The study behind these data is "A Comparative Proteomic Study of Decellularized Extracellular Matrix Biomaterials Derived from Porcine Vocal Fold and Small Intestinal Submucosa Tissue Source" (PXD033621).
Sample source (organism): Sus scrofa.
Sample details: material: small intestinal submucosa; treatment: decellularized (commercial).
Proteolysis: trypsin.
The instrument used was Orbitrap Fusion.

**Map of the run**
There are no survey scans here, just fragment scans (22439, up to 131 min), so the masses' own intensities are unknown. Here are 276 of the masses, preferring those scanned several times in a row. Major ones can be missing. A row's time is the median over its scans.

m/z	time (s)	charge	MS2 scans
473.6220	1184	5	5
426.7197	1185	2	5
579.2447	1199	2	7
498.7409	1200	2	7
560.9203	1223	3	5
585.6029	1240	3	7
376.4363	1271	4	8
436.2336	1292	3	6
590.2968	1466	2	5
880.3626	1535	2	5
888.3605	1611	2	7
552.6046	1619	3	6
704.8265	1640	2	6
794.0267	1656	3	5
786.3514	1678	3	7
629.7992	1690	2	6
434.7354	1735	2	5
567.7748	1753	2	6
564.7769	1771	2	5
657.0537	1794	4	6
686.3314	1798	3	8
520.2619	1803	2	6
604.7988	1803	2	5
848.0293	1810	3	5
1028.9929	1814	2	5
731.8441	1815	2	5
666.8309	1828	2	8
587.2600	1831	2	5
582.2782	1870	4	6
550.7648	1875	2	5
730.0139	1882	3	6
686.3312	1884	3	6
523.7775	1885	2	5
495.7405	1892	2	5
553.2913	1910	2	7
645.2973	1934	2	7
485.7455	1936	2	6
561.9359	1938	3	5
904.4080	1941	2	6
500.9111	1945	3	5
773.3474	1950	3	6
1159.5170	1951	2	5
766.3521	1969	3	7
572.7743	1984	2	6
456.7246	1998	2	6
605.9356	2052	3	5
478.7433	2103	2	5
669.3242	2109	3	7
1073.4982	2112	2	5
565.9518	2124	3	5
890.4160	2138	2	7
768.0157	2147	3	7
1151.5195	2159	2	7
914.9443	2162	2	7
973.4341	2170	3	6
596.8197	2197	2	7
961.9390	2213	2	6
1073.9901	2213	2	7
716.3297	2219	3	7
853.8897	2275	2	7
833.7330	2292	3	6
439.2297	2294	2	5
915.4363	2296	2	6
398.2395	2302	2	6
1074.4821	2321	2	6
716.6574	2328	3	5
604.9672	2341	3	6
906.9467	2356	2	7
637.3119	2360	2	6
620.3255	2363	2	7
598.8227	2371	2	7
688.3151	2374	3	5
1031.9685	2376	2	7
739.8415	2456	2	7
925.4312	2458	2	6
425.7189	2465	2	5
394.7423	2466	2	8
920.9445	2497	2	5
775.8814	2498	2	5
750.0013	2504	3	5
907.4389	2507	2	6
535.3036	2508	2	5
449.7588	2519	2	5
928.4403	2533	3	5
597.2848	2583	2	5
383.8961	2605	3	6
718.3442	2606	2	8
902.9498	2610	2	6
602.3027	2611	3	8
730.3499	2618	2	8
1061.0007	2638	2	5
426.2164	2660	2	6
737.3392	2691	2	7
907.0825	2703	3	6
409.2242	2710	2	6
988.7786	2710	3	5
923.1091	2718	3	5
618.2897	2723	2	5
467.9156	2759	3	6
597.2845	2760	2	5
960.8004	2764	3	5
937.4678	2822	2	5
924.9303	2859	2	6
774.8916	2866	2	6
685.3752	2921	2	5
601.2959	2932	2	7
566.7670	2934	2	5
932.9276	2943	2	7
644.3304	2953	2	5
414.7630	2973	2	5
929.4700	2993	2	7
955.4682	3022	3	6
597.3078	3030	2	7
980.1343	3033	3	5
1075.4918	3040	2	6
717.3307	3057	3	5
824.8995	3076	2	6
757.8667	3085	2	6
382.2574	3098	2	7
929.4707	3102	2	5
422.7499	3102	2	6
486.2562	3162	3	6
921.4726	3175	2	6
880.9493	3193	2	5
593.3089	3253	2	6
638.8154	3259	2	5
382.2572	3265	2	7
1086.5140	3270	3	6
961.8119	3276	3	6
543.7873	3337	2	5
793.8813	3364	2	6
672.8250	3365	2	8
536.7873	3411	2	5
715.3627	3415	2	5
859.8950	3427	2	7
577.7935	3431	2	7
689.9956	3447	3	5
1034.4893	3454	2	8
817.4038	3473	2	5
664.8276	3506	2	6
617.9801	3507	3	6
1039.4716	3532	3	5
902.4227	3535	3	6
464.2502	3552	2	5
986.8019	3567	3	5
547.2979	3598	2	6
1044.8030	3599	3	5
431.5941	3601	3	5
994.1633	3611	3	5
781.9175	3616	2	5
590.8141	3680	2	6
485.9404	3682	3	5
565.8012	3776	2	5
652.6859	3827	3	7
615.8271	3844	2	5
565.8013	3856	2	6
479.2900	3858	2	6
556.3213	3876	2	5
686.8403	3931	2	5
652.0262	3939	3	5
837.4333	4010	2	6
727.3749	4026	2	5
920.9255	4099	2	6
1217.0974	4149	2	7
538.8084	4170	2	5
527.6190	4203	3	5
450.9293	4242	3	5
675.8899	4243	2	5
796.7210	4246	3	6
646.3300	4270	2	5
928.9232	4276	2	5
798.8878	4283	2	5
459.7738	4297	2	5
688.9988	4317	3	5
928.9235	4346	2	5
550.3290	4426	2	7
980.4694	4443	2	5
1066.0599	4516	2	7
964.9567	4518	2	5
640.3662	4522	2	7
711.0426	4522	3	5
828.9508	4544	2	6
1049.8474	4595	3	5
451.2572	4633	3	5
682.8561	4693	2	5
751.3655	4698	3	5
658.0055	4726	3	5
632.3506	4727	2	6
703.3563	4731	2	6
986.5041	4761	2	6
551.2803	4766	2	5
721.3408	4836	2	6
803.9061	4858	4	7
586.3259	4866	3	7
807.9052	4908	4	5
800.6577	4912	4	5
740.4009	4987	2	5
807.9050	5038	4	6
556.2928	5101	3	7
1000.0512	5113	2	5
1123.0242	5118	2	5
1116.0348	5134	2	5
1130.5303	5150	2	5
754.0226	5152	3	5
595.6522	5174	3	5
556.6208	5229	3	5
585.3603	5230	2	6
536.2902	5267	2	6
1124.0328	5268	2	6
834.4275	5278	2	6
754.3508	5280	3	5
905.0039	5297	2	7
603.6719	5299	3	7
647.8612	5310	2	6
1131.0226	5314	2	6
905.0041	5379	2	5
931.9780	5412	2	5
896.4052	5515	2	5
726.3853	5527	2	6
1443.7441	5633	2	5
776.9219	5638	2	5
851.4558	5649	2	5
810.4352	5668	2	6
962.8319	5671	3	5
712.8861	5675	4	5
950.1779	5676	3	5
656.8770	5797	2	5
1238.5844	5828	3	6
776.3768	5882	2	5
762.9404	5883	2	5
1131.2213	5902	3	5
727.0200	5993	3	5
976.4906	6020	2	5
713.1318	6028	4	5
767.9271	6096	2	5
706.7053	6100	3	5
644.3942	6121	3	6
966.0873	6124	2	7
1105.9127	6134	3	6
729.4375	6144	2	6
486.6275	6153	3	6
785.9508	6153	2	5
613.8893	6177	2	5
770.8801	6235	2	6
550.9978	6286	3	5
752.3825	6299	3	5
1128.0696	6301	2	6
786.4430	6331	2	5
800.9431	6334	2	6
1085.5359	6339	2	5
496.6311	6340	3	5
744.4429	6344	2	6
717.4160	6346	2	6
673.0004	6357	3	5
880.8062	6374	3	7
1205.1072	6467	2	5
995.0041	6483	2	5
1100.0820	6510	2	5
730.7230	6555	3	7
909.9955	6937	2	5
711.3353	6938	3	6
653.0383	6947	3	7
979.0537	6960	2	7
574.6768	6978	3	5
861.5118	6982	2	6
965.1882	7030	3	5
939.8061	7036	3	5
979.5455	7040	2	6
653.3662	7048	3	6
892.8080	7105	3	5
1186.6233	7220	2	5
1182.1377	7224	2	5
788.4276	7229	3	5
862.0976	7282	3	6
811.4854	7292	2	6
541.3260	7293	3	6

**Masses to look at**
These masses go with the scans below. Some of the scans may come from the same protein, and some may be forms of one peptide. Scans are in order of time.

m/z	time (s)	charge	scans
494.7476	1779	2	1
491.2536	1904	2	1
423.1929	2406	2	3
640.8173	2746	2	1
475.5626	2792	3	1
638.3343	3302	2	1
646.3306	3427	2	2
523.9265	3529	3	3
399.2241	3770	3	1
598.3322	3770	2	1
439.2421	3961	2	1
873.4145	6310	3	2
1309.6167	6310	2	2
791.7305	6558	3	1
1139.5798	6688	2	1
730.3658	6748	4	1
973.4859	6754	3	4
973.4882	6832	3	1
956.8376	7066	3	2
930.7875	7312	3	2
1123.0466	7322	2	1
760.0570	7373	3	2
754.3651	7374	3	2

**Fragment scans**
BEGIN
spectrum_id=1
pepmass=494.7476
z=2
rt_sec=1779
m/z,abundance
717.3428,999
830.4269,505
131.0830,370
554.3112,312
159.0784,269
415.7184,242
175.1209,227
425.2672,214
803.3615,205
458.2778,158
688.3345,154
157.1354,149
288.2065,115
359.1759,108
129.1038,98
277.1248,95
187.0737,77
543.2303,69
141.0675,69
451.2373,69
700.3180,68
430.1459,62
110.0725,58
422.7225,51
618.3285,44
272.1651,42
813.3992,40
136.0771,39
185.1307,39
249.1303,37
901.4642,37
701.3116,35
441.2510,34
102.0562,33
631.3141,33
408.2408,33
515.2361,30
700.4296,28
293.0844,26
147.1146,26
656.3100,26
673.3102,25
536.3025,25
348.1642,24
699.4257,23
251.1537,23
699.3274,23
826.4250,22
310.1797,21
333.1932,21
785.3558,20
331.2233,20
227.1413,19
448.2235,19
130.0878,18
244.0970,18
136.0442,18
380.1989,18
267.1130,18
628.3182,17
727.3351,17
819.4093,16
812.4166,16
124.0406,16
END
Peak annotations:
175.1209 → y1 +R
288.2065 → y2 +L
425.2672 → y3 +H
554.3112 → y4 +E
717.3428 → y5 +M[Dioxidation]
359.1759 → y5^2+
830.4269 → y6 +I
415.7184 → y6^2+
901.4642 → y7 +A
451.2373 → y7^2+
159.0784 → b2 +SA
272.1651 → b3 +I
408.2408 → y3-17
536.3025 → y4-18
699.3274 → y5-18
700.3180 → y5-17
812.4166 → y6-18
813.3992 → y6-17
141.0675 → b2-18
131.0830 → a2
157.1354 → internal-AI-28
185.1307 → internal-AI
249.1303 → internal-IM[Dioxidation]-28
251.1537 → internal-HL
267.1130 → internal-EH
277.1248 → internal-IM[Dioxidation]
293.0844 → internal-M[Dioxidation]E
348.1642 → internal-AIM[Dioxidation]
380.1989 → internal-EHL
430.1459 → internal-M[Dioxidation]EH
543.2303 → internal-IM[Dioxidation]EH
102.0562 → imm. E
110.0725 → imm. H
Peptide matches:
- SAIM[Dioxidation]EHLR: 90%
Source protein: a variant or close relative of Collagen alpha-5(VI) chain (COL6A5, A0A8D1H7U8)

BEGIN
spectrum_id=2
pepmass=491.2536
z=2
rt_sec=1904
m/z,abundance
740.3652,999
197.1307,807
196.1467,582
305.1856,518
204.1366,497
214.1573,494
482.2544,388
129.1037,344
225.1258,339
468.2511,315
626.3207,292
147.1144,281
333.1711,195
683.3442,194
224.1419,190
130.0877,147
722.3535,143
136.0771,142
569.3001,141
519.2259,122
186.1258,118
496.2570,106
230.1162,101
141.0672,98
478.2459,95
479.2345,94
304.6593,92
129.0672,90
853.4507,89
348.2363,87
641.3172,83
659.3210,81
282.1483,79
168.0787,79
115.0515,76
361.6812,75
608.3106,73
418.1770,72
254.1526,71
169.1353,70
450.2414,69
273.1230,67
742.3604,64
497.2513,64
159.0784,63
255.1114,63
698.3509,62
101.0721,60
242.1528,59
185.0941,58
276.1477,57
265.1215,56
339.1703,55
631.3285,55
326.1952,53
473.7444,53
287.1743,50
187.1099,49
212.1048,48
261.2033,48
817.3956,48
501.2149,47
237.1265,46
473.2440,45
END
Peak annotations:
147.1144 → y1 +K
204.1366 → y2 +G
305.1856 → y3 +T
468.2511 → y4 +Y
569.3001 → y5 +T
626.3207 → y6 +G
683.3442 → y7 +G
740.3652 → y8 +G
853.4507 → y9 +L
242.1528 → b2 +QL
129.1037 → y1-18
130.0877 → y1-17
186.1258 → y2-18
187.1099 → y2-17
287.1743 → y3-18
450.2414 → y4-18
276.1477 → y5-18^2+
608.3106 → y6-18
304.6593 → y6-18^2+
333.1711 → y7-18^2+
722.3535 → y8-18
361.6812 → y8-18^2+
224.1419 → b2-18
225.1258 → b2-17
282.1483 → b3-17
339.1703 → b4-17
496.2570 → b6-18
659.3210 → b7-18
817.3956 → b9-18
101.0721 → a1
214.1573 → a2
482.2544 → p-18^2+
115.0515 → internal-GG
141.0672 → internal-GT-18
159.0784 → internal-GT
237.1265 → internal-TY-28
265.1215 → internal-TY
273.1230 → internal-GGGT
136.0771 → imm. Y
Peptide matches:
- QLGGGTYTGK: 99%
Source protein: a variant or close relative of Collagen alpha-5(VI) chain (COL6A5, A0A8D1H7U8)

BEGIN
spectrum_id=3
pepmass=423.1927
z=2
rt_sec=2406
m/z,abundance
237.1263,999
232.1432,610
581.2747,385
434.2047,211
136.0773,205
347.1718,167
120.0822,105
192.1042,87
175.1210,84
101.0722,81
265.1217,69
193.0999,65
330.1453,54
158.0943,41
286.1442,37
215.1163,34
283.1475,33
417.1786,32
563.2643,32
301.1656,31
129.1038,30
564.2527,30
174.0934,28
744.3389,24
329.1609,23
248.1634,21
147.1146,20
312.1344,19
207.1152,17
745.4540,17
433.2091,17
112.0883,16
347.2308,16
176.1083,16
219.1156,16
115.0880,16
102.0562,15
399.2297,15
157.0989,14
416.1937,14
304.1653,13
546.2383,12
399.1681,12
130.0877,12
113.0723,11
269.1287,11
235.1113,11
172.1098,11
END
Peak annotations:
175.1210 → y1 +R
232.1432 → y2 +G
347.1718 → y3 +N[Deamidated]
434.2047 → y4 +S
581.2747 → y5 +F
744.3389 → y6 +Y
265.1217 → b2 +TY
158.0943 → y1-17
215.1163 → y2-17
329.1609 → y3-18
330.1453 → y3-17
416.1937 → y4-18
417.1786 → y4-17
563.2643 → y5-18
564.2527 → y5-17
237.1263 → a2
207.1152 → internal-FS-28
235.1113 → internal-FS
112.0883 → imm. R-17
120.0822 → imm. F
136.0773 → imm. Y
Peptide matches:
- TYFSN[Deamidated]GR: 99%
Source protein: Collagen alpha-5(VI) chain (COL6A5, A0A8D1H7U8)

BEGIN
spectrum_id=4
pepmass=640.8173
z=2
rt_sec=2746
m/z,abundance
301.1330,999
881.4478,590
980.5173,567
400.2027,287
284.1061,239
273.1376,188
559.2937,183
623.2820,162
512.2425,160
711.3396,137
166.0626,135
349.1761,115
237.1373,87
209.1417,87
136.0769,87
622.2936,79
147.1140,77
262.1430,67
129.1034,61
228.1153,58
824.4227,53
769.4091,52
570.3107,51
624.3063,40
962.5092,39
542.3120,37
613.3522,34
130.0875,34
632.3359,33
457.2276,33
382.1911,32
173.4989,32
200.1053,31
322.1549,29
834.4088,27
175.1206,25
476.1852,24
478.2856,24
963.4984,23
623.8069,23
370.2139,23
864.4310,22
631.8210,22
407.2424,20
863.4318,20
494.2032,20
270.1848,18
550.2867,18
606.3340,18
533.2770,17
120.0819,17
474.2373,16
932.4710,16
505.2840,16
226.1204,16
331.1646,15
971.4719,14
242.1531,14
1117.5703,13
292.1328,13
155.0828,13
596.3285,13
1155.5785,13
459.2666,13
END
Peak annotations:
147.1140 → y1 +K
262.1430 → y2 +D
349.1761 → y3 +S
512.2425 → y4 +Y
711.3396 → y6 +AQ
824.4227 → y7 +L
881.4478 → y8 +G
980.5173 → y9 +V
1117.5703 → y10 +H
559.2937 → y10^2+
301.1330 → b2 +YH
400.2027 → b3 +V
457.2276 → b4 +G
570.3107 → b5 +L
769.4091 → b7 +AQ
932.4710 → b8 +Y
129.1034 → y1-18
130.0875 → y1-17
331.1646 → y3-18
622.2936 → y5-18
863.4318 → y8-18
962.5092 → y9-18
963.4984 → y9-17
550.2867 → y10-18^2+
382.1911 → b3-18
273.1376 → a2
542.3120 → a5
631.8210 → p-18^2+
200.1053 → internal-AQ
209.1417 → internal-HV-28
237.1373 → internal-HV
242.1531 → internal-GLA
270.1848 → internal-VGL
292.1328 → internal-QY
370.2139 → internal-GLAQ
407.2424 → internal-HVGL
136.0769 → imm. Y
864.4310 → y8-18 M+1
Peptide matches:
- YHVGLAQYSDK: 99%
Source protein: Collagen alpha-5(VI) chain (COL6A5, A0A8D1H7U8)

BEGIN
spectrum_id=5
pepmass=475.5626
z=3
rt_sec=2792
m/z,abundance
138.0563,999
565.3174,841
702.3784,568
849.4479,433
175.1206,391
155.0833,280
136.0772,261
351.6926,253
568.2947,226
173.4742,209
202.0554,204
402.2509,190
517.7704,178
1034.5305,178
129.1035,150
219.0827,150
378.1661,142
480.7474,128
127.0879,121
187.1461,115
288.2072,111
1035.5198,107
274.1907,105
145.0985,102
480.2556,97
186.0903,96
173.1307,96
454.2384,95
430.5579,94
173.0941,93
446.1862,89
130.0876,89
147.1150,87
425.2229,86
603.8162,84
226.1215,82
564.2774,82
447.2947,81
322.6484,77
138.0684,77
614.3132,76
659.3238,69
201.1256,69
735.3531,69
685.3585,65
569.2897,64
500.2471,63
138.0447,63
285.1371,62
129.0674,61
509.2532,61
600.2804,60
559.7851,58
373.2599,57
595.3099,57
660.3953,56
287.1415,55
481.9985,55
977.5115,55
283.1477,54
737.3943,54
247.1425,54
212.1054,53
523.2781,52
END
Peak annotations:
175.1206 → y1 +R
288.2072 → y2 +L
402.2509 → y3 +N
565.3174 → y4 +Y
702.3784 → y5 +H
351.6926 → y5^2+
849.4479 → y6 +F
977.5115 → y7 +Q
1034.5305 → y8 +G
517.7704 → y8^2+
568.2947 → y9^2+ +T
603.8162 → y10^2+ +A
219.0827 → b2 +AM[Oxidation]
480.7474 → y7-17^2+
509.2532 → y8-17^2+
559.7851 → y9-17^2+
155.0833 → b2-64
226.1215 → b3-64
659.3238 → b7-64
454.2384 → p-64^3+
145.0985 → internal-AT-28
173.0941 → internal-AT
186.0903 → internal-GQ
285.1371 → internal-FH
287.1415 → internal-TGQ
136.0772 → imm. Y
Peptide matches:
- AM[Oxidation]ATGQFHYNLR: 99%
Source protein: a variant or close relative of Collagen alpha-5(VI) chain (COL6A5, A0A8D1H7U8)

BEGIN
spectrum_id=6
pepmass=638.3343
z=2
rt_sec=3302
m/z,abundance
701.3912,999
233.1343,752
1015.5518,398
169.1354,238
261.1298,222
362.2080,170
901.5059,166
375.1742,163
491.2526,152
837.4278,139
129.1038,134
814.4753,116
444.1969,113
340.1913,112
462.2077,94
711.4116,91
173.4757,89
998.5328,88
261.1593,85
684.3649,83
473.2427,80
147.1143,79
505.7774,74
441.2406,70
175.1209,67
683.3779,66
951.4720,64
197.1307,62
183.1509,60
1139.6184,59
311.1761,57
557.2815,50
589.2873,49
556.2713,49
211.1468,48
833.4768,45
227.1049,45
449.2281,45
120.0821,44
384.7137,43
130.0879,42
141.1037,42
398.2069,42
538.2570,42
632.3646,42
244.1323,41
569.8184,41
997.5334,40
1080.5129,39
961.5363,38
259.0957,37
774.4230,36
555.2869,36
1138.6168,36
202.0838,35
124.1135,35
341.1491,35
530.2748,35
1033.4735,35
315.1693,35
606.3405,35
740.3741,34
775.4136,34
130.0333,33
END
Peak annotations:
147.1143 → y1 +K
261.1593 → y2 +N
362.2080 → y3 +T
491.2526 → y4 +E
701.3912 → y6 +PI
814.4753 → y7 +L
901.5059 → y8 +S
1015.5518 → y9 +N
261.1298 → b2 +M[Oxidation]I
375.1742 → b3 +N
462.2077 → b4 +S
129.1038 → y1-18
130.0879 → y1-17
244.1323 → y2-17
473.2427 → y4-18
683.3779 → y6-18
684.3649 → y6-17
997.5334 → y9-18
998.5328 → y9-17
197.1307 → b2-64
311.1761 → b3-64
398.2069 → b4-64
444.1969 → b4-18
557.2815 → b5-18
233.1343 → a2
606.3405 → p-64^2+
183.1509 → internal-LP-28
202.0838 → internal-NS
211.1468 → internal-LP
315.1693 → internal-INS
340.1913 → internal-PIE
441.2406 → internal-PIET
555.2869 → internal-PIETN
Peptide matches:
- M[Oxidation]INSLPIETNK: 99%
Source protein: a variant or close relative of Collagen alpha-5(VI) chain (COL6A5, A0A8D1H7U8)

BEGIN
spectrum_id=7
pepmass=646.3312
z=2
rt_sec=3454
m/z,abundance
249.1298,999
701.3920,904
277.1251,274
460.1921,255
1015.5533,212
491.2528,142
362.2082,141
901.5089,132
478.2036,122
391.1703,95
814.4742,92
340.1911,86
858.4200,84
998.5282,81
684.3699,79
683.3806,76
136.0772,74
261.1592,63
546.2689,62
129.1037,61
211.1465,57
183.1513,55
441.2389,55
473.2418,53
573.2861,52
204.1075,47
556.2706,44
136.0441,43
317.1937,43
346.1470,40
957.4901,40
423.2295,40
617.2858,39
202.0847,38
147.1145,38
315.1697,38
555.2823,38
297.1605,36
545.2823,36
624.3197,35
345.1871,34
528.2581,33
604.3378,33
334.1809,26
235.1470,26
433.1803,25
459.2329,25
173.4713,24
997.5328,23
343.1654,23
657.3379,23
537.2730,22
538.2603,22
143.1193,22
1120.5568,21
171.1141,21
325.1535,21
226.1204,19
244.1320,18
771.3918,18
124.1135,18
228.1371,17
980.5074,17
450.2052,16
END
Compared with scan 6, the neutral mass is about 15.99 Da heavier. Shared peaks include that scan's y1, y2, y3, y4, y6, y7, y8 and y9. Moved by the same mass: that scan's b2 to 277.1251, b3 to 391.1703, b4 to 478.2036.
Peak annotations:
147.1145 → y1 +K
261.1592 → y2 +N
362.2082 → y3 +T
491.2528 → y4 +E
604.3378 → y5 +I
701.3920 → y6 +P
814.4742 → y7 +L
901.5089 → y8 +S
1015.5533 → y9 +N
277.1251 → b2 +M[Dioxidation]I
391.1703 → b3 +N
478.2036 → b4 +S
129.1037 → y1-18
244.1320 → y2-17
473.2418 → y4-18
683.3806 → y6-18
684.3699 → y6-17
998.5282 → y9-17
460.1921 → b4-18
136.0441 → a1
249.1298 → a2
450.2052 → a4
183.1513 → internal-LP-28
202.0847 → internal-NS
211.1465 → internal-LP
228.1371 → internal-IN
297.1605 → internal-INS-18
315.1697 → internal-INS
340.1911 → internal-PIE
441.2389 → internal-PIET
555.2823 → internal-PIETN
Peptide matches:
- M[Dioxidation]INSLPIETNK: 85%
Source protein: a variant or close relative of Collagen alpha-5(VI) chain (COL6A5, A0A8D1H7U8)

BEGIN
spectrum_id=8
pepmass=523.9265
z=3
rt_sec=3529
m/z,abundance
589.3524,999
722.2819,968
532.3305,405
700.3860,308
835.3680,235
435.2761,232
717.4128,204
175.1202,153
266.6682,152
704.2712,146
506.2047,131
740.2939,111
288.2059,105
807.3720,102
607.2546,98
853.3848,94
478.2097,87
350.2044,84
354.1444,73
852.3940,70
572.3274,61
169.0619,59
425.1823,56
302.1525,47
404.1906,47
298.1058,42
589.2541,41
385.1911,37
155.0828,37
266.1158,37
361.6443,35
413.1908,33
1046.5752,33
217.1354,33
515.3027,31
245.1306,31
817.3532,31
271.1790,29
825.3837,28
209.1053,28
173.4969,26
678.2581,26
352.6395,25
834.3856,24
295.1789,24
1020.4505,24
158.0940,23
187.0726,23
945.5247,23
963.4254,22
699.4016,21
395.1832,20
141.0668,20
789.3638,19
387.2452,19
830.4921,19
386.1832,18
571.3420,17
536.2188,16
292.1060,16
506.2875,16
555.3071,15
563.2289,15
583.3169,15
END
Peak annotations:
175.1202 → y1 +R
288.2059 → y2 +L
435.2761 → y3 +F
532.3305 → y4 +P
266.6682 → y4^2+
589.3524 → y5 +G
295.1789 → y5^2+
717.4128 → y6 +Q
830.4921 → y7 +I
945.5247 → y8 +D
1046.5752 → y9 +T
187.0726 → b2 +EG
740.2939 → b7
853.3848 → b8 +I
158.0940 → y1-17
271.1790 → y2-17
515.3027 → y4-17
572.3274 → y5-17
700.3860 → y6-17
583.3169 → y10-18^2+
169.0619 → b2-18
298.1058 → b3-18
506.2047 → b5-18
607.2546 → b6-18
722.2819 → b7-18
361.6443 → b7-18^2+
835.3680 → b8-18
963.4254 → b9-18
1020.4505 → b10-18
825.3837 → a8
155.0828 → internal-GP
209.1053 → internal-AH
217.1354 → internal-PF-28
245.1306 → internal-PF
302.1525 → internal-GPF
354.1444 → internal-HTD
425.1823 → internal-AHTD
Peptide matches:
- EGEAHTDIQGPFLR: 99%
Source protein: Collagen alpha-5(VI) chain (COL6A5, A0A8D1H7U8)

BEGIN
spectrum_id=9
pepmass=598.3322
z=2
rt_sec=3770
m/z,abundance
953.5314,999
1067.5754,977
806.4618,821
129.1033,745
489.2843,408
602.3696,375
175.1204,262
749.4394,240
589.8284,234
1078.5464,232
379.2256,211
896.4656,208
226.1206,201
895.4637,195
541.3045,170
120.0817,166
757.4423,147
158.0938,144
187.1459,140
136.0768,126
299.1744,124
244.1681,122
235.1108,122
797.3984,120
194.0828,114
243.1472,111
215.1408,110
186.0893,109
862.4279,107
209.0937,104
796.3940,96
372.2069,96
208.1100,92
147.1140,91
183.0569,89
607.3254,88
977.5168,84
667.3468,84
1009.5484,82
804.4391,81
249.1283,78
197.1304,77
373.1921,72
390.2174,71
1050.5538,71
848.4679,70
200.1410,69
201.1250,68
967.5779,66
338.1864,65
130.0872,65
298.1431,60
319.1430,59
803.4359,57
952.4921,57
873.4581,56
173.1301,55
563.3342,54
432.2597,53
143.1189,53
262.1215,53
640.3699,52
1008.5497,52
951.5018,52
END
Peak annotations:
175.1204 → y1 +R
432.2597 → y4 +GSL
489.2843 → y5 +G
602.3696 → y6 +L
749.4394 → y7 +F
806.4618 → y8 +G
953.5314 → y9 +F
1067.5754 → y10 +N
243.1472 → b2 +KN
390.2174 → b3 +F
158.0938 → y1-17
1050.5538 → y10-17
226.1206 → b2-17
372.2069 → b3-18
373.1921 → b3-17
803.4359 → b8-18
589.8284 → p-17^2+
173.1301 → internal-SL-28
201.1250 → internal-SL
262.1215 → internal-NF
319.1430 → internal-NFG
120.0817 → imm. F
Peptide matches:
- KNFGFLGGSLR: 99%
Source protein: Collagen alpha-5(VI) chain (COL6A5, A0A8D1H7U8)

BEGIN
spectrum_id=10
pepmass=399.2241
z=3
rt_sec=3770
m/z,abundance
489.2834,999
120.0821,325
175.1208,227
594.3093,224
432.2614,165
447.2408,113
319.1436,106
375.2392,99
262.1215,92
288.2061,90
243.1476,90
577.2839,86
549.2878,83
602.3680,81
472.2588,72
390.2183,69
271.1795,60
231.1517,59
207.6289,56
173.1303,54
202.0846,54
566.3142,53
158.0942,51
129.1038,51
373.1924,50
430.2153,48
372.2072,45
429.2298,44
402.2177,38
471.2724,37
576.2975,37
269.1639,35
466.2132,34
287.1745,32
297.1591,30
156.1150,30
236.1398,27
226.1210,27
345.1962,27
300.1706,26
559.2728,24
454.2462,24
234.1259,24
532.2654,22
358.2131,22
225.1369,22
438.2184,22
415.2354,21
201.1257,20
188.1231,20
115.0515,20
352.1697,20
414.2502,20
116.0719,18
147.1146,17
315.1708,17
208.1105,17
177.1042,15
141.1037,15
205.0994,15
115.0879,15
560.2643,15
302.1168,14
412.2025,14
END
Same neutral mass as scan 9, in a different charge state and at about the same time. The peaks in common include that scan's b2, b3, y1, y4, y5 and y6.
Peak annotations:
175.1208 → y1 +R
288.2061 → y2 +L
375.2392 → y3 +S
188.1231 → y3^2+
432.2614 → y4 +G
489.2834 → y5 +G
602.3680 → y6 +L
243.1476 → b2 +KN
390.2183 → b3 +F
447.2408 → b4 +G
594.3093 → b5 +F
158.0942 → y1-17
271.1795 → y2-17
358.2131 → y3-17
414.2502 → y4-18
415.2354 → y4-17
207.6289 → y4-18^2+
471.2724 → y5-18
472.2588 → y5-17
236.1398 → y5-18^2+
225.1369 → b2-18
226.1210 → b2-17
372.2072 → b3-18
373.1924 → b3-17
429.2298 → b4-18
430.2153 → b4-17
576.2975 → b5-18
577.2839 → b5-17
345.1962 → b6-18^2+
402.2177 → b8-18^2+
566.3142 → a5
115.0515 → internal-GG
173.1303 → internal-SL-28
177.1042 → internal-FG-28
201.1257 → internal-SL
202.0846 → internal-GGS
205.0994 → internal-FG
234.1259 → internal-NF-28
262.1215 → internal-NF
315.1708 → internal-LGGS
319.1436 → internal-NFG
352.1697 → internal-FGF
466.2132 → internal-NFGF
120.0821 → imm. F
Peptide matches:
- KNFGFLGGSLR: 99%
Source protein: Collagen alpha-5(VI) chain (COL6A5, A0A8D1H7U8)

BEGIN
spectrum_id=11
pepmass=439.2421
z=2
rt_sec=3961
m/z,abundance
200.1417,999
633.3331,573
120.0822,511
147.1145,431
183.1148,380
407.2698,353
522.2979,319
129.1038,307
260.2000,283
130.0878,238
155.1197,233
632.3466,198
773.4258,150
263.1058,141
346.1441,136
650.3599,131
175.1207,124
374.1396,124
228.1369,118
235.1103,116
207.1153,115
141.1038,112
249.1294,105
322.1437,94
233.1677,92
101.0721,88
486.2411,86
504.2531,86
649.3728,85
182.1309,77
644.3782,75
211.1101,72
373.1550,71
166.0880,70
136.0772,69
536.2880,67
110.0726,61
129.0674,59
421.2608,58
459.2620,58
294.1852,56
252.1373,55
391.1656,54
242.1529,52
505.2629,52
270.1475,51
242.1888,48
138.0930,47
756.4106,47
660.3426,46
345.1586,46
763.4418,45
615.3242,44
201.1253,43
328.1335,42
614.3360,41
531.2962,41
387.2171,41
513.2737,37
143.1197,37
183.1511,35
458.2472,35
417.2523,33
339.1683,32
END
Peak annotations:
147.1145 → y1 +K
260.2000 → y2 +L
407.2698 → y3 +F
522.2979 → y4 +S[Formyl]
650.3599 → y5 +Q
763.4418 → y6 +L
228.1369 → b2 +NL
129.1038 → y1-18
130.0878 → y1-17
242.1888 → y2-18
632.3466 → y5-18
633.3331 → y5-17
211.1101 → b2-17
339.1683 → b3-17
200.1417 → a2
235.1103 → internal-S[Formyl]F-28
242.1529 → internal-LQ
263.1058 → internal-S[Formyl]F
373.1550 → internal-QS[Formyl]F-18
391.1656 → internal-QS[Formyl]F
504.2531 → internal-LQS[Formyl]F
101.0721 → imm. Q
120.0822 → imm. F
Peptide matches:
- NLQS[Formyl]FLK: 90%
Source protein: a variant or close relative of Collagen alpha-5(VI) chain (COL6A5, A0A8D1H7U8)

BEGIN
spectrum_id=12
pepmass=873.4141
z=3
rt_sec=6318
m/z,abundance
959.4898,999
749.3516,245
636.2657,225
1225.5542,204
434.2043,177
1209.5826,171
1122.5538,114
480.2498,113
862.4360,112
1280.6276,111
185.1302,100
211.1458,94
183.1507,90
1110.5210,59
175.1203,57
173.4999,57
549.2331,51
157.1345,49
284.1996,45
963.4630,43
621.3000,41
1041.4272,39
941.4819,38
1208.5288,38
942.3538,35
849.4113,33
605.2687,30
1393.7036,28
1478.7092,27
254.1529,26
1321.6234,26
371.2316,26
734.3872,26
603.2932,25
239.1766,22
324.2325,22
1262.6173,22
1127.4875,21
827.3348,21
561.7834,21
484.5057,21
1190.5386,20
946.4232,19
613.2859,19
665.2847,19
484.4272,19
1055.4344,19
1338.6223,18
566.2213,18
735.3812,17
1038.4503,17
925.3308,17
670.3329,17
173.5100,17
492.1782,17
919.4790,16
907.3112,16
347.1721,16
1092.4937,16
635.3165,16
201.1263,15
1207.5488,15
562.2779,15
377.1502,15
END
Peak annotations:
175.1203 → y1 +R
347.1721 → y3 +GD
434.2043 → y4 +S
549.2331 → y5 +D
636.2657 → y6 +S
749.3516 → y7 +I
862.4360 → y8 +L
959.4898 → y9 +P
480.2498 → y9^2+
1122.5538 → y10 +Y
561.7834 → y10^2+
1209.5826 → y11 +S
1280.6276 → y12 +A
1393.7036 → y13 +I
185.1302 → b2 +AL
284.1996 → b3 +V
371.2316 → b4 +S
621.3000 → b6 +SM[Dioxidation]
734.3872 → b7 +L
849.4113 → b8 +D
963.4630 → b9 +N
1110.5210 → b10 +F
1225.5542 → b11 +D
1338.6223 → b12 +I
941.4819 → y9-18
1262.6173 → y12-18
603.2932 → b6-18
946.4232 → b9-17
1207.5488 → b11-18
1208.5288 → b11-17
1321.6234 → b12-17
1478.7092 → b14-18
157.1345 → a2
183.1507 → internal-PL-28
201.1263 → internal-IS
211.1458 → internal-PL
324.2325 → internal-PLI
377.1502 → internal-DNF
492.1782 → internal-DNFD
Peptide matches:
- ALVSSM[Dioxidation]LDNFDIASYPLISDSGDR: 90%
Source protein: a variant or close relative of Collagen alpha-5(VI) chain (COL6A5, A0A8D1H7U8)

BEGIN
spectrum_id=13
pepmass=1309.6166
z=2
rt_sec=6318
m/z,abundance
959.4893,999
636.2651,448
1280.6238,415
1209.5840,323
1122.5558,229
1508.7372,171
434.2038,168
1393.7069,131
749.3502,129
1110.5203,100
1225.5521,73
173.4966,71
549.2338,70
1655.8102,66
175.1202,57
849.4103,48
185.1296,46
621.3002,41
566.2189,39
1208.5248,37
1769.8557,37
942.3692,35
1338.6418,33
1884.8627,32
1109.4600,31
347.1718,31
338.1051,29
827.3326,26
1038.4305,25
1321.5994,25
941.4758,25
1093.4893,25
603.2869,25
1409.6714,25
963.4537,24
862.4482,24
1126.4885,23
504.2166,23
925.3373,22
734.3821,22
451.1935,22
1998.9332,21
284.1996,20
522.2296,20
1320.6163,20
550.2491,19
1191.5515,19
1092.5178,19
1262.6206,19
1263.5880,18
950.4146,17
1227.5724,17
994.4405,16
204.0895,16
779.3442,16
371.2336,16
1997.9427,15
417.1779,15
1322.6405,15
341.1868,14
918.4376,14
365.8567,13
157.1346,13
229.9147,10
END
The same neutral mass as scan 12, in a different charge state and at about the same time. The peaks in common include that scan's y5, y6, y7, y9, y10, y11, y12 and y13.
Peak annotations:
175.1202 → y1 +R
347.1718 → y3 +GD
434.2038 → y4 +S
549.2338 → y5 +D
636.2651 → y6 +S
749.3502 → y7 +I
959.4893 → y9 +PL
1122.5558 → y10 +Y
1209.5840 → y11 +S
1280.6238 → y12 +A
1393.7069 → y13 +I
1508.7372 → y14 +D
1655.8102 → y15 +F
1769.8557 → y16 +N
1884.8627 → y17 +D
1997.9427 → y18 +L
185.1296 → b2 +AL
284.1996 → b3 +V
371.2336 → b4 +S
621.3002 → b6 +SM[Dioxidation]
734.3821 → b7 +L
849.4103 → b8 +D
963.4537 → b9 +N
1110.5203 → b10 +F
1225.5521 → b11 +D
1338.6418 → b12 +I
1409.6714 → b13 +A
417.1779 → y4-17
941.4758 → y9-18
1262.6206 → y12-18
1263.5880 → y12-17
603.2869 → b6-18
1092.5178 → b10-18
1093.4893 → b10-17
1208.5248 → b11-17
1320.6163 → b12-18
1321.5994 → b12-17
157.1346 → a2
338.1051 → internal-SSM[Dioxidation]
451.1935 → internal-SSM[Dioxidation]L
1998.9332 → y18 M+1
Peptide matches:
- ALVSSM[Dioxidation]LDNFDIASYPLISDSGDR: 90%
Source protein: a variant or close relative of Collagen alpha-5(VI) chain (COL6A5, A0A8D1H7U8)

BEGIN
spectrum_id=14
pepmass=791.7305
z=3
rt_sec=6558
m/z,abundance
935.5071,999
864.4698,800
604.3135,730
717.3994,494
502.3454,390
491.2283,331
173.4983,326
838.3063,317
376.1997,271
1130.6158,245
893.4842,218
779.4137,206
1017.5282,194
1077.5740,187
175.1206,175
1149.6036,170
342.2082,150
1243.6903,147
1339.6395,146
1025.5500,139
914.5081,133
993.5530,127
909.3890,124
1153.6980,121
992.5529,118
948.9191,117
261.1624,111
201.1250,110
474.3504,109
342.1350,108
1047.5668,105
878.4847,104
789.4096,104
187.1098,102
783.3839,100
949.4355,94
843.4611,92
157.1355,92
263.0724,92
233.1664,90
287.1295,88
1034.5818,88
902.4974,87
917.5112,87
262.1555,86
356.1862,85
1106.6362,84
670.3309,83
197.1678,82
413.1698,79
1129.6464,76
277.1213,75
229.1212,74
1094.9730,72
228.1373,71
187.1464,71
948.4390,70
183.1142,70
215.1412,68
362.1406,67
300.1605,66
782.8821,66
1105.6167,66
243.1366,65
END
Peak annotations:
175.1206 → y1 +R
262.1555 → y2 +S
376.1997 → y3 +N
491.2283 → y4 +D
604.3135 → y5 +L
717.3994 → y6 +L
864.4698 → y7 +F
935.5071 → y8 +A
1034.5818 → y9 +V
1149.6036 → y10 +D
502.3454 → b4
914.5081 → b8
1077.5740 → b9 +Y
1339.6395 → b11 +M[Oxidation]D
670.3309 → b11^2+
474.3504 → a4
201.1250 → internal-LD-28
229.1212 → internal-LD
233.1664 → internal-IF-28
261.1624 → internal-IF
263.0724 → internal-M[Oxidation]D
342.1350 → internal-PED
342.2082 → internal-LLD
362.1406 → internal-M[Oxidation]DV
413.1698 → internal-PEDA
Peptide matches:
- KIFLPEDAYM[Oxidation]DVAFLLDNSR: 99%
Source protein: a variant or close relative of Collagen alpha-5(VI) chain (COL6A5, A0A8D1H7U8)

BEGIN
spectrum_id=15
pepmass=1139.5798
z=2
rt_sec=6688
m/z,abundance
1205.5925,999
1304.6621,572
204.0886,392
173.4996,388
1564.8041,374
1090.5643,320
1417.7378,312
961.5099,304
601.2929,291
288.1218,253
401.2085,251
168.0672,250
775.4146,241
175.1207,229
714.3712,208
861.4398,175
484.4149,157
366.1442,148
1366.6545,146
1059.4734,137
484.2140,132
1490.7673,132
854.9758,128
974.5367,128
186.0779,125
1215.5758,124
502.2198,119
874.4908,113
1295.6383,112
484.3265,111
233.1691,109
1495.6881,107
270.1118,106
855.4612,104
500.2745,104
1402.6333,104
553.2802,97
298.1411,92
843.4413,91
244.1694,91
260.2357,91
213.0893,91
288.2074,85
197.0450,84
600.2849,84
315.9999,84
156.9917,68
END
Peak annotations:
175.1207 → y1 +R
288.2074 → y2 +L
775.4146 → y7
874.4908 → y8 +V
961.5099 → y9 +S
1090.5643 → y10 +E
1205.5925 → y11 +D
1304.6621 → y12 +V
1417.7378 → y13 +L
1564.8041 → y14 +F
502.2198 → b5
601.2929 → b6 +V
714.3712 → b7 +I
861.4398 → b8 +F
974.5367 → b9 +L
298.1411 → b3-18
484.2140 → b5-18
843.4413 → b8-18
Peptide matches:
- DSLADVIFLVDESVGTSQNLR: 99%
Source protein: Collagen alpha-5(VI) chain (COL6A5, A0A8D1H7U8)

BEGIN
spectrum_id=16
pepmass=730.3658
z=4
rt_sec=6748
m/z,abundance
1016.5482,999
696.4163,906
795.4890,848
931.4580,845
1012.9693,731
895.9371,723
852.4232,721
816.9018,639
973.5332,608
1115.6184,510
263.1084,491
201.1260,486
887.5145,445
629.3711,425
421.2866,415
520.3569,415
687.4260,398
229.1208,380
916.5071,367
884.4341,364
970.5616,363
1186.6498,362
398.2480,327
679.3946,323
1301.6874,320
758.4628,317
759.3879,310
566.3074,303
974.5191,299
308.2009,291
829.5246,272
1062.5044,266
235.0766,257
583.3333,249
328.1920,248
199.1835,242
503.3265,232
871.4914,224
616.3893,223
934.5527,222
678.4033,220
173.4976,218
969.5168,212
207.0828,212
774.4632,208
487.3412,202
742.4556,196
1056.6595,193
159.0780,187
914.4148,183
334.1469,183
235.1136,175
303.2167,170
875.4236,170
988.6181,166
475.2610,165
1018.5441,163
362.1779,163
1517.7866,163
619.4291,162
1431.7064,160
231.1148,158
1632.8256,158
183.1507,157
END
Peak annotations:
303.2167 → y2 +RK
487.3412 → y4 +AL
616.3893 → y5 +E
687.4260 → y6 +A
758.4628 → y7 +A
887.5145 → y8 +E
1016.5482 → y9 +E
1115.6184 → y10 +V
1186.6498 → y11 +A
1301.6874 → y12 +D
1517.7866 → y14 +SE
759.3879 → y14^2+
816.9018 → y15^2+ +D
852.4232 → y16^2+ +A
895.9371 → y17^2+ +S
931.4580 → y18^2+ +A
308.2009 → internal-PPI
421.2866 → internal-PPIL
520.3569 → internal-PPILV
619.4291 → internal-PPILVV
Peptide matches:
- QYPPILVVM[Oxidation]ASADSEDAVEEAAEALRK: 99%
Source protein: a variant or close relative of Collagen alpha-5(VI) chain (COL6A5, A0A8D1H7U8)

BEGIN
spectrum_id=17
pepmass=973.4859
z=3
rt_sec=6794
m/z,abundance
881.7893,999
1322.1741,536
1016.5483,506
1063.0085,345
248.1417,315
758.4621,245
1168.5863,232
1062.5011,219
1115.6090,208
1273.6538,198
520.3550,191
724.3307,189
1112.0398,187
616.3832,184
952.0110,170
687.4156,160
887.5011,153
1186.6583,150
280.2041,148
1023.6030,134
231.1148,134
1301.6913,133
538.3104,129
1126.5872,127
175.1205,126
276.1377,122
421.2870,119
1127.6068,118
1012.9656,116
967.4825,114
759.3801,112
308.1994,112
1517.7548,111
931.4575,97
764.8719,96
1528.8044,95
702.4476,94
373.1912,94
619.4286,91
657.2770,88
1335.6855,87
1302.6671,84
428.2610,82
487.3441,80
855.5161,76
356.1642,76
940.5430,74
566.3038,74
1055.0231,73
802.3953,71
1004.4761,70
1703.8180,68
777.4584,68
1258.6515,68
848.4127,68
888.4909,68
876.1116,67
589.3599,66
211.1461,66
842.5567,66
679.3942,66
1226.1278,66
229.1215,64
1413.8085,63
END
Same neutral mass as scan 16, at another charge. Recurring here: scan 16's y8, y9, y10, y11, y12, y14, y14^2+ and y18^2+.
Peak annotations:
487.3441 → y4
616.3832 → y5 +E
687.4156 → y6 +A
758.4621 → y7 +A
887.5011 → y8 +E
1016.5483 → y9 +E
1115.6090 → y10 +V
1186.6583 → y11 +A
1301.6913 → y12 +D
1517.7548 → y14 +SE
759.3801 → y14^2+
1703.8180 → y16 +AD
931.4575 → y18^2+ +AS
967.4825 → p-18^3+
308.1994 → internal-PPI
421.2870 → internal-PPIL
520.3550 → internal-PPILV
Peptide matches:
- QYPPILVVM[Oxidation]ASADSEDAVEEAAEALRK: 90%
Source protein: a variant or close relative of Collagen alpha-5(VI) chain (COL6A5, A0A8D1H7U8)

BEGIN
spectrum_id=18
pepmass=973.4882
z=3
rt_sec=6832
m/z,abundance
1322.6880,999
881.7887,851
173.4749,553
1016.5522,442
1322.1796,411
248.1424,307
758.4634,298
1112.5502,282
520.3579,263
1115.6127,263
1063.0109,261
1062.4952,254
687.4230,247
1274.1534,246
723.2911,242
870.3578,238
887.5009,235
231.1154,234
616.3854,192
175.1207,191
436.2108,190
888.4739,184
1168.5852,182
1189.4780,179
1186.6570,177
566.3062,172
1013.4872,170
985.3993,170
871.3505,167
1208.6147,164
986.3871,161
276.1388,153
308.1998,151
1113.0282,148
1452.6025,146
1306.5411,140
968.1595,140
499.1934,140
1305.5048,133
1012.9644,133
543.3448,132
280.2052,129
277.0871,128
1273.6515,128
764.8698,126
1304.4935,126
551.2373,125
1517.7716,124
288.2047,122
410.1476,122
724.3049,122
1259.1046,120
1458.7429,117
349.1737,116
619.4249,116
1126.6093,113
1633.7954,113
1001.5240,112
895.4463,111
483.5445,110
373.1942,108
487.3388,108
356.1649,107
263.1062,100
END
Peak annotations:
487.3388 → y4
616.3854 → y5 +E
687.4230 → y6 +A
758.4634 → y7 +A
887.5009 → y8 +E
1016.5522 → y9 +E
1115.6127 → y10 +V
1186.6570 → y11 +A
1517.7716 → y14 +SED
1012.9644 → y19^2+
1062.4952 → y20^2+ +V
1168.5852 → y22^2+ +LV
1273.6515 → y24^2+ +PI
1322.1796 → y25^2+ +P
881.7887 → y25^3+
276.1388 → b2 +QF
373.1942 → b3 +P
356.1649 → b3-17
566.3062 → b5-17
248.1424 → a2
308.1998 → internal-PPI
520.3579 → internal-PPILV
619.4249 → internal-PPILVV
1274.1534 → y24^2+ M+1
1322.6880 → y25^2+ M+1
Peptide matches:
- QFPPILVVM[Dioxidation]ASADSEDAVEEAAEALRK: 85%
Source protein: a variant or close relative of Collagen alpha-5(VI) chain (COL6A5, A0A8D1H7U8)

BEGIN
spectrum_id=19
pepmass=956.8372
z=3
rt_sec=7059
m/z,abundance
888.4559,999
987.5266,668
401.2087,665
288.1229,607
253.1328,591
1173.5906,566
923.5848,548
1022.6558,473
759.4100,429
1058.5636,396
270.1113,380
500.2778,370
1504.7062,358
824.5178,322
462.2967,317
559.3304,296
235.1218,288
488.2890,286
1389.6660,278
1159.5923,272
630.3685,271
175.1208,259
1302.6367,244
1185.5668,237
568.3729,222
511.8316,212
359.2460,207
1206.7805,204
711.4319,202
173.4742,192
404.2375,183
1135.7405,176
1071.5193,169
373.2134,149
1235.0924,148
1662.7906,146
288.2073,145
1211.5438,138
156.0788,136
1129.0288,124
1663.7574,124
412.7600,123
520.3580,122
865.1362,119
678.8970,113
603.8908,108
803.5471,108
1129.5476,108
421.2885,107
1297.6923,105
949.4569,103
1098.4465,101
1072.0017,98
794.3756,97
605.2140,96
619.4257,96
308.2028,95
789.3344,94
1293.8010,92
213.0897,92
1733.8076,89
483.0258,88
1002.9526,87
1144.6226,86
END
Peak annotations:
175.1208 → y1 +R
288.2073 → y2 +L
359.2460 → y3 +A
488.2890 → y4 +E
559.3304 → y5 +A
630.3685 → y6 +A
759.4100 → y7 +E
888.4559 → y8 +E
987.5266 → y9 +V
1058.5636 → y10 +A
1173.5906 → y11 +D
1302.6367 → y12 +E
1389.6660 → y13 +S
1504.7062 → y14 +D
1733.8076 → y17 +ASA
404.2375 → b3 +KQF
711.4319 → b6 +PPI
824.5178 → b7 +L
412.7600 → b7^2+
923.5848 → b8 +V
462.2967 → b8^2+
1022.6558 → b9 +V
511.8316 → b9^2+
1135.7405 → b10 +L
568.3729 → b10^2+
1206.7805 → b11 +A
603.8908 → b11^2+
1293.8010 → b12 +S
1297.6923 → y25-18^2+
308.2028 → internal-PPI
421.2885 → internal-PPIL
520.3580 → internal-PPILV
619.4257 → internal-PPILVV
Peptide matches:
- KQFPPILVVLASADSEDAVEEAAEALR: 99%
Source protein: Collagen alpha-5(VI) chain (COL6A5, A0A8D1H7U8)

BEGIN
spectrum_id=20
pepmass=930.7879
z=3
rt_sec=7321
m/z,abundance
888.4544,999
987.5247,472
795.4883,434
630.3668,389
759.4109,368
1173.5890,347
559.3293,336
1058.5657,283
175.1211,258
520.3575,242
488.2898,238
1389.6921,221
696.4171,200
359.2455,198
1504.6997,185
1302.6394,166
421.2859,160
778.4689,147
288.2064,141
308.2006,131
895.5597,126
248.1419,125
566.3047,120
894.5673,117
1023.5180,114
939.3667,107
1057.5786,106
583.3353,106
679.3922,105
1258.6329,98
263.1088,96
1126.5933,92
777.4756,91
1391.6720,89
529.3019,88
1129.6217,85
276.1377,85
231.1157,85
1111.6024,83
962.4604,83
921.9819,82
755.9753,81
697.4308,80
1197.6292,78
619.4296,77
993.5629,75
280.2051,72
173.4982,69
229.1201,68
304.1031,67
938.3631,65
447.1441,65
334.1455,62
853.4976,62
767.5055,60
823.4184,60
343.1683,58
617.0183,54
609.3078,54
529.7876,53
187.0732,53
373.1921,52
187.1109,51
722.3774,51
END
Relative to scan 16, the neutral mass is about 128.09 Da lighter. Shifted by that mass: scan 16's y2 to 175.1211 (y1 here), y4 to 359.2455 (y3 here), y5 to 488.2898 (y4 here), y6 to 559.3293 (y5 here), y7 to 630.3668 (y6 here).
Peak annotations:
175.1211 → y1 +R
288.2064 → y2 +L
359.2455 → y3 +A
488.2898 → y4 +E
559.3293 → y5 +A
630.3668 → y6 +A
759.4109 → y7 +E
888.4544 → y8 +E
987.5247 → y9 +V
1058.5657 → y10 +A
529.7876 → y10^2+
1173.5890 → y11 +D
1302.6394 → y12 +E
1504.6997 → y14 +DS
1057.5786 → b9
1111.6024 → b10-17
187.0732 → internal-AD
229.1201 → internal-VE
308.2006 → internal-PPI
343.1683 → internal-AAEA
421.2859 → internal-PPIL
447.1441 → internal-DSED
520.3575 → internal-PPILV
619.4296 → internal-PPILVV
Peptide matches:
- QYPPILVVM[Oxidation]ASADSEDAVEEAAEALR: 99%
Source protein: a variant or close relative of Collagen alpha-5(VI) chain (COL6A5, A0A8D1H7U8)

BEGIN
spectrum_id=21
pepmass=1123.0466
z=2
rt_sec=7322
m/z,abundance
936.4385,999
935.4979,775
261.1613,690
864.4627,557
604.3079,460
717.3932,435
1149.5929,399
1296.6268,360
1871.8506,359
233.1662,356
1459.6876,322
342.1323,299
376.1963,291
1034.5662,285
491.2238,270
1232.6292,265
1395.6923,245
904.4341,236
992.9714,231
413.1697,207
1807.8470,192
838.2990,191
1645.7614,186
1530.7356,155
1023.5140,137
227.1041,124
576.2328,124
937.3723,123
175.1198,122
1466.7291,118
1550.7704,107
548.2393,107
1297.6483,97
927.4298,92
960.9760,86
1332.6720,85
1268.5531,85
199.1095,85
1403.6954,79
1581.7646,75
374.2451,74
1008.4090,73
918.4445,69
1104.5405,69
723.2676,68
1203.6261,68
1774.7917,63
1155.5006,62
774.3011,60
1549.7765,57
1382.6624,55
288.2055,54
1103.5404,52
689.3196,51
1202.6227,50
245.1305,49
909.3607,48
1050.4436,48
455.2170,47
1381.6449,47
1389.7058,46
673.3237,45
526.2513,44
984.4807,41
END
Relative to scan 14, this peptide measures about 128.09 Da lighter. The peaks in common include that scan's y3, y4, y5, y6, y7, y8, y9 and y10. Shifted by that mass: scan 14's b4 to 374.2451 (b3 here).
Peak annotations:
175.1198 → y1 +R
376.1963 → y3 +NS
491.2238 → y4 +D
604.3079 → y5 +L
717.3932 → y6 +L
864.4627 → y7 +F
935.4979 → y8 +A
1034.5662 → y9 +V
1149.5929 → y10 +D
1296.6268 → y11 +M[Oxidation]
1459.6876 → y12 +Y
1530.7356 → y13 +A
1645.7614 → y14 +D
1774.7917 → y15 +E
1871.8506 → y16 +P
936.4385 → y16^2+
992.9714 → y17^2+ +L
261.1613 → b2 +IF
374.2451 → b3 +L
1381.6449 → b12
1232.6292 → y11-64
1395.6923 → y12-64
1466.7291 → y13-64
1581.7646 → y14-64
1807.8470 → y16-64
904.4341 → y16-64^2+
927.4298 → y16-18^2+
960.9760 → y17-64^2+
233.1662 → a2
199.1095 → internal-PE-28
227.1041 → internal-PE
342.1323 → internal-PED
413.1697 → internal-PEDA
455.2170 → internal-LPED
576.2328 → internal-PEDAY
723.2676 → internal-PEDAYM[Oxidation]
Peptide matches:
- IFLPEDAYM[Oxidation]DVAFLLDNSR: 99%
Source protein: a variant or close relative of Collagen alpha-5(VI) chain (COL6A5, A0A8D1H7U8)

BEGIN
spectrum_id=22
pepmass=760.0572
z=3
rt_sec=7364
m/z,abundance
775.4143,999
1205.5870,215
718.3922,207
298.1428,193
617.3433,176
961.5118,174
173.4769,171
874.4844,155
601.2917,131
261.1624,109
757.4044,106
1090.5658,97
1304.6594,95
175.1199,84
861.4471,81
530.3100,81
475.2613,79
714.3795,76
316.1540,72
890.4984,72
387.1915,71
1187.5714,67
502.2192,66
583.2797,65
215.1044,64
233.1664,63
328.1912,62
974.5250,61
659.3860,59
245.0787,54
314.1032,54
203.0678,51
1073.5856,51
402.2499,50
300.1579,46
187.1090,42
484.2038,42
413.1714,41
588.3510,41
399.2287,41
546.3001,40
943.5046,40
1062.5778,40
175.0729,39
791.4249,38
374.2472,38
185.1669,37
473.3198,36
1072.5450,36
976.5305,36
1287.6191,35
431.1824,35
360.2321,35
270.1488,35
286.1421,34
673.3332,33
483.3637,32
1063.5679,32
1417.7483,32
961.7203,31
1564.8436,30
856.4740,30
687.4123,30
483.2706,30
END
Same neutral mass as scan 15, in a different charge state, but 11 min later. The peaks in common include that scan's y1, y7, y8, y9, y10, y11, y12 and y13.
Peak annotations:
175.1199 → y1 +R
402.2499 → y3 +NL
530.3100 → y4 +Q
617.3433 → y5 +S
718.3922 → y6 +T
775.4143 → y7 +G
874.4844 → y8 +V
961.5118 → y9 +S
1090.5658 → y10 +E
1205.5870 → y11 +D
1304.6594 → y12 +V
1417.7483 → y13 +L
203.0678 → b2 +DS
316.1540 → b3 +L
387.1915 → b4 +A
502.2192 → b5 +D
601.2917 → b6 +V
714.3795 → b7 +I
861.4471 → b8 +F
974.5250 → b9 +L
757.4044 → y7-18
856.4740 → y8-18
943.5046 → y9-18
1072.5450 → y10-18
1187.5714 → y11-18
1287.6191 → y12-17
298.1428 → b3-18
484.2038 → b5-18
583.2797 → b6-18
175.0729 → a2
187.1090 → internal-SV
215.1044 → internal-DV
233.1664 → internal-IF-28
245.0787 → internal-DE
261.1624 → internal-IF
286.1421 → internal-ADV
300.1579 → internal-LAD
328.1912 → internal-DVI
360.2321 → internal-VIF
374.2472 → internal-IFL
399.2287 → internal-LADV
431.1824 → internal-VDES
473.3198 → internal-VIFL
475.2613 → internal-DVIF
Peptide matches:
- DSLADVIFLVDESVGTSQNLR: 99%
Source protein: Collagen alpha-5(VI) chain (COL6A5, A0A8D1H7U8)

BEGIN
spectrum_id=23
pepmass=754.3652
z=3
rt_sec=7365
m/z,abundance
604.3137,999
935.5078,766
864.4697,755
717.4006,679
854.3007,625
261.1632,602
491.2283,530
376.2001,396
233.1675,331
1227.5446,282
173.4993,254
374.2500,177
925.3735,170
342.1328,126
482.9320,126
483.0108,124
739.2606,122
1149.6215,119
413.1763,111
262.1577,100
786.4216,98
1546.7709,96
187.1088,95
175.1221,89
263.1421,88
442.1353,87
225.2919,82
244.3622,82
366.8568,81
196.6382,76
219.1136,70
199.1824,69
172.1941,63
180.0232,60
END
Against scan 21, this peptide measures about 16.00 Da heavier. Shared peaks include scan 21's b3, y1, y3, y4, y5, y6, y7 and y8.
Peak annotations:
175.1221 → y1 +R
262.1577 → y2 +S
376.2001 → y3 +N
491.2283 → y4 +D
604.3137 → y5 +L
717.4006 → y6 +L
864.4697 → y7 +F
935.5078 → y8 +A
261.1632 → b2 +IF
374.2500 → b3 +L
1227.5446 → b10
233.1675 → a2
Peptide matches:
- IFLP[Oxidation]EDAYM[Oxidation]DVAFLLDNSR: 65%
Source protein: a variant or close relative of Collagen alpha-5(VI) chain (COL6A5, A0A8D1H7U8), if the peptide is right

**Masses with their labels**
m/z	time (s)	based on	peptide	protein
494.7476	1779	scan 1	SAIM[Dioxidation]EHLR	a variant or close relative of COL6A5
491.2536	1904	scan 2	QLGGGTYTGK	a variant or close relative of COL6A5
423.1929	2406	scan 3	TYFSN[Deamidated]GR	COL6A5
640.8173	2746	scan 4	YHVGLAQYSDK	COL6A5
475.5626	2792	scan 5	AM[Oxidation]ATGQFHYNLR	a variant or close relative of COL6A5
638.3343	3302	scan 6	M[Oxidation]INSLPIETNK	a variant or close relative of COL6A5
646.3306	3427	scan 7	M[Dioxidation]INSLPIETNK	a variant or close relative of COL6A5
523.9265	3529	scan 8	EGEAHTDIQGPFLR	COL6A5
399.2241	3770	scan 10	KNFGFLGGSLR	COL6A5
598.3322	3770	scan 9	KNFGFLGGSLR	COL6A5
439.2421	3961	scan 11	NLQS[Formyl]FLK	a variant or close relative of COL6A5
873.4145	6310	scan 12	ALVSSM[Dioxidation]LDNFDIASYPLISDSGDR	a variant or close relative of COL6A5
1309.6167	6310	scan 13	ALVSSM[Dioxidation]LDNFDIASYPLISDSGDR	a variant or close relative of COL6A5
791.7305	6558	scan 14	KIFLPEDAYM[Oxidation]DVAFLLDNSR	a variant or close relative of COL6A5
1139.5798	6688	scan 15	DSLADVIFLVDESVGTSQNLR	COL6A5
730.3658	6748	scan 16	QYPPILVVM[Oxidation]ASADSEDAVEEAAEALRK	a variant or close relative of COL6A5
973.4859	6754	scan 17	QYPPILVVM[Oxidation]ASADSEDAVEEAAEALRK	a variant or close relative of COL6A5
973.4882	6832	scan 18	QFPPILVVM[Dioxidation]ASADSEDAVEEAAEALRK	a variant or close relative of COL6A5
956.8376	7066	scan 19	KQFPPILVVLASADSEDAVEEAAEALR	COL6A5
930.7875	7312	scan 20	QYPPILVVM[Oxidation]ASADSEDAVEEAAEALR	a variant or close relative of COL6A5
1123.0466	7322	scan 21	IFLPEDAYM[Oxidation]DVAFLLDNSR	a variant or close relative of COL6A5
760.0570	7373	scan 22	DSLADVIFLVDESVGTSQNLR	COL6A5
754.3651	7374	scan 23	IFLP[Oxidation]EDAYM[Oxidation]DVAFLLDNSR (uncertain)	a variant or close relative of COL6A5, if the peptide is right

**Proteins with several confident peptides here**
- Scans 1, 2, 3, 4, 5, 6, 7, 8, 9, 10, 11, 12, 13, 14, 15, 16, 17, 18, 19, 20, 21 and 22: 17 peptides of Collagen alpha-5(VI) chain (COL6A5, A0A8D1H7U8) or of its close relatives. Scan 23 may belong here too.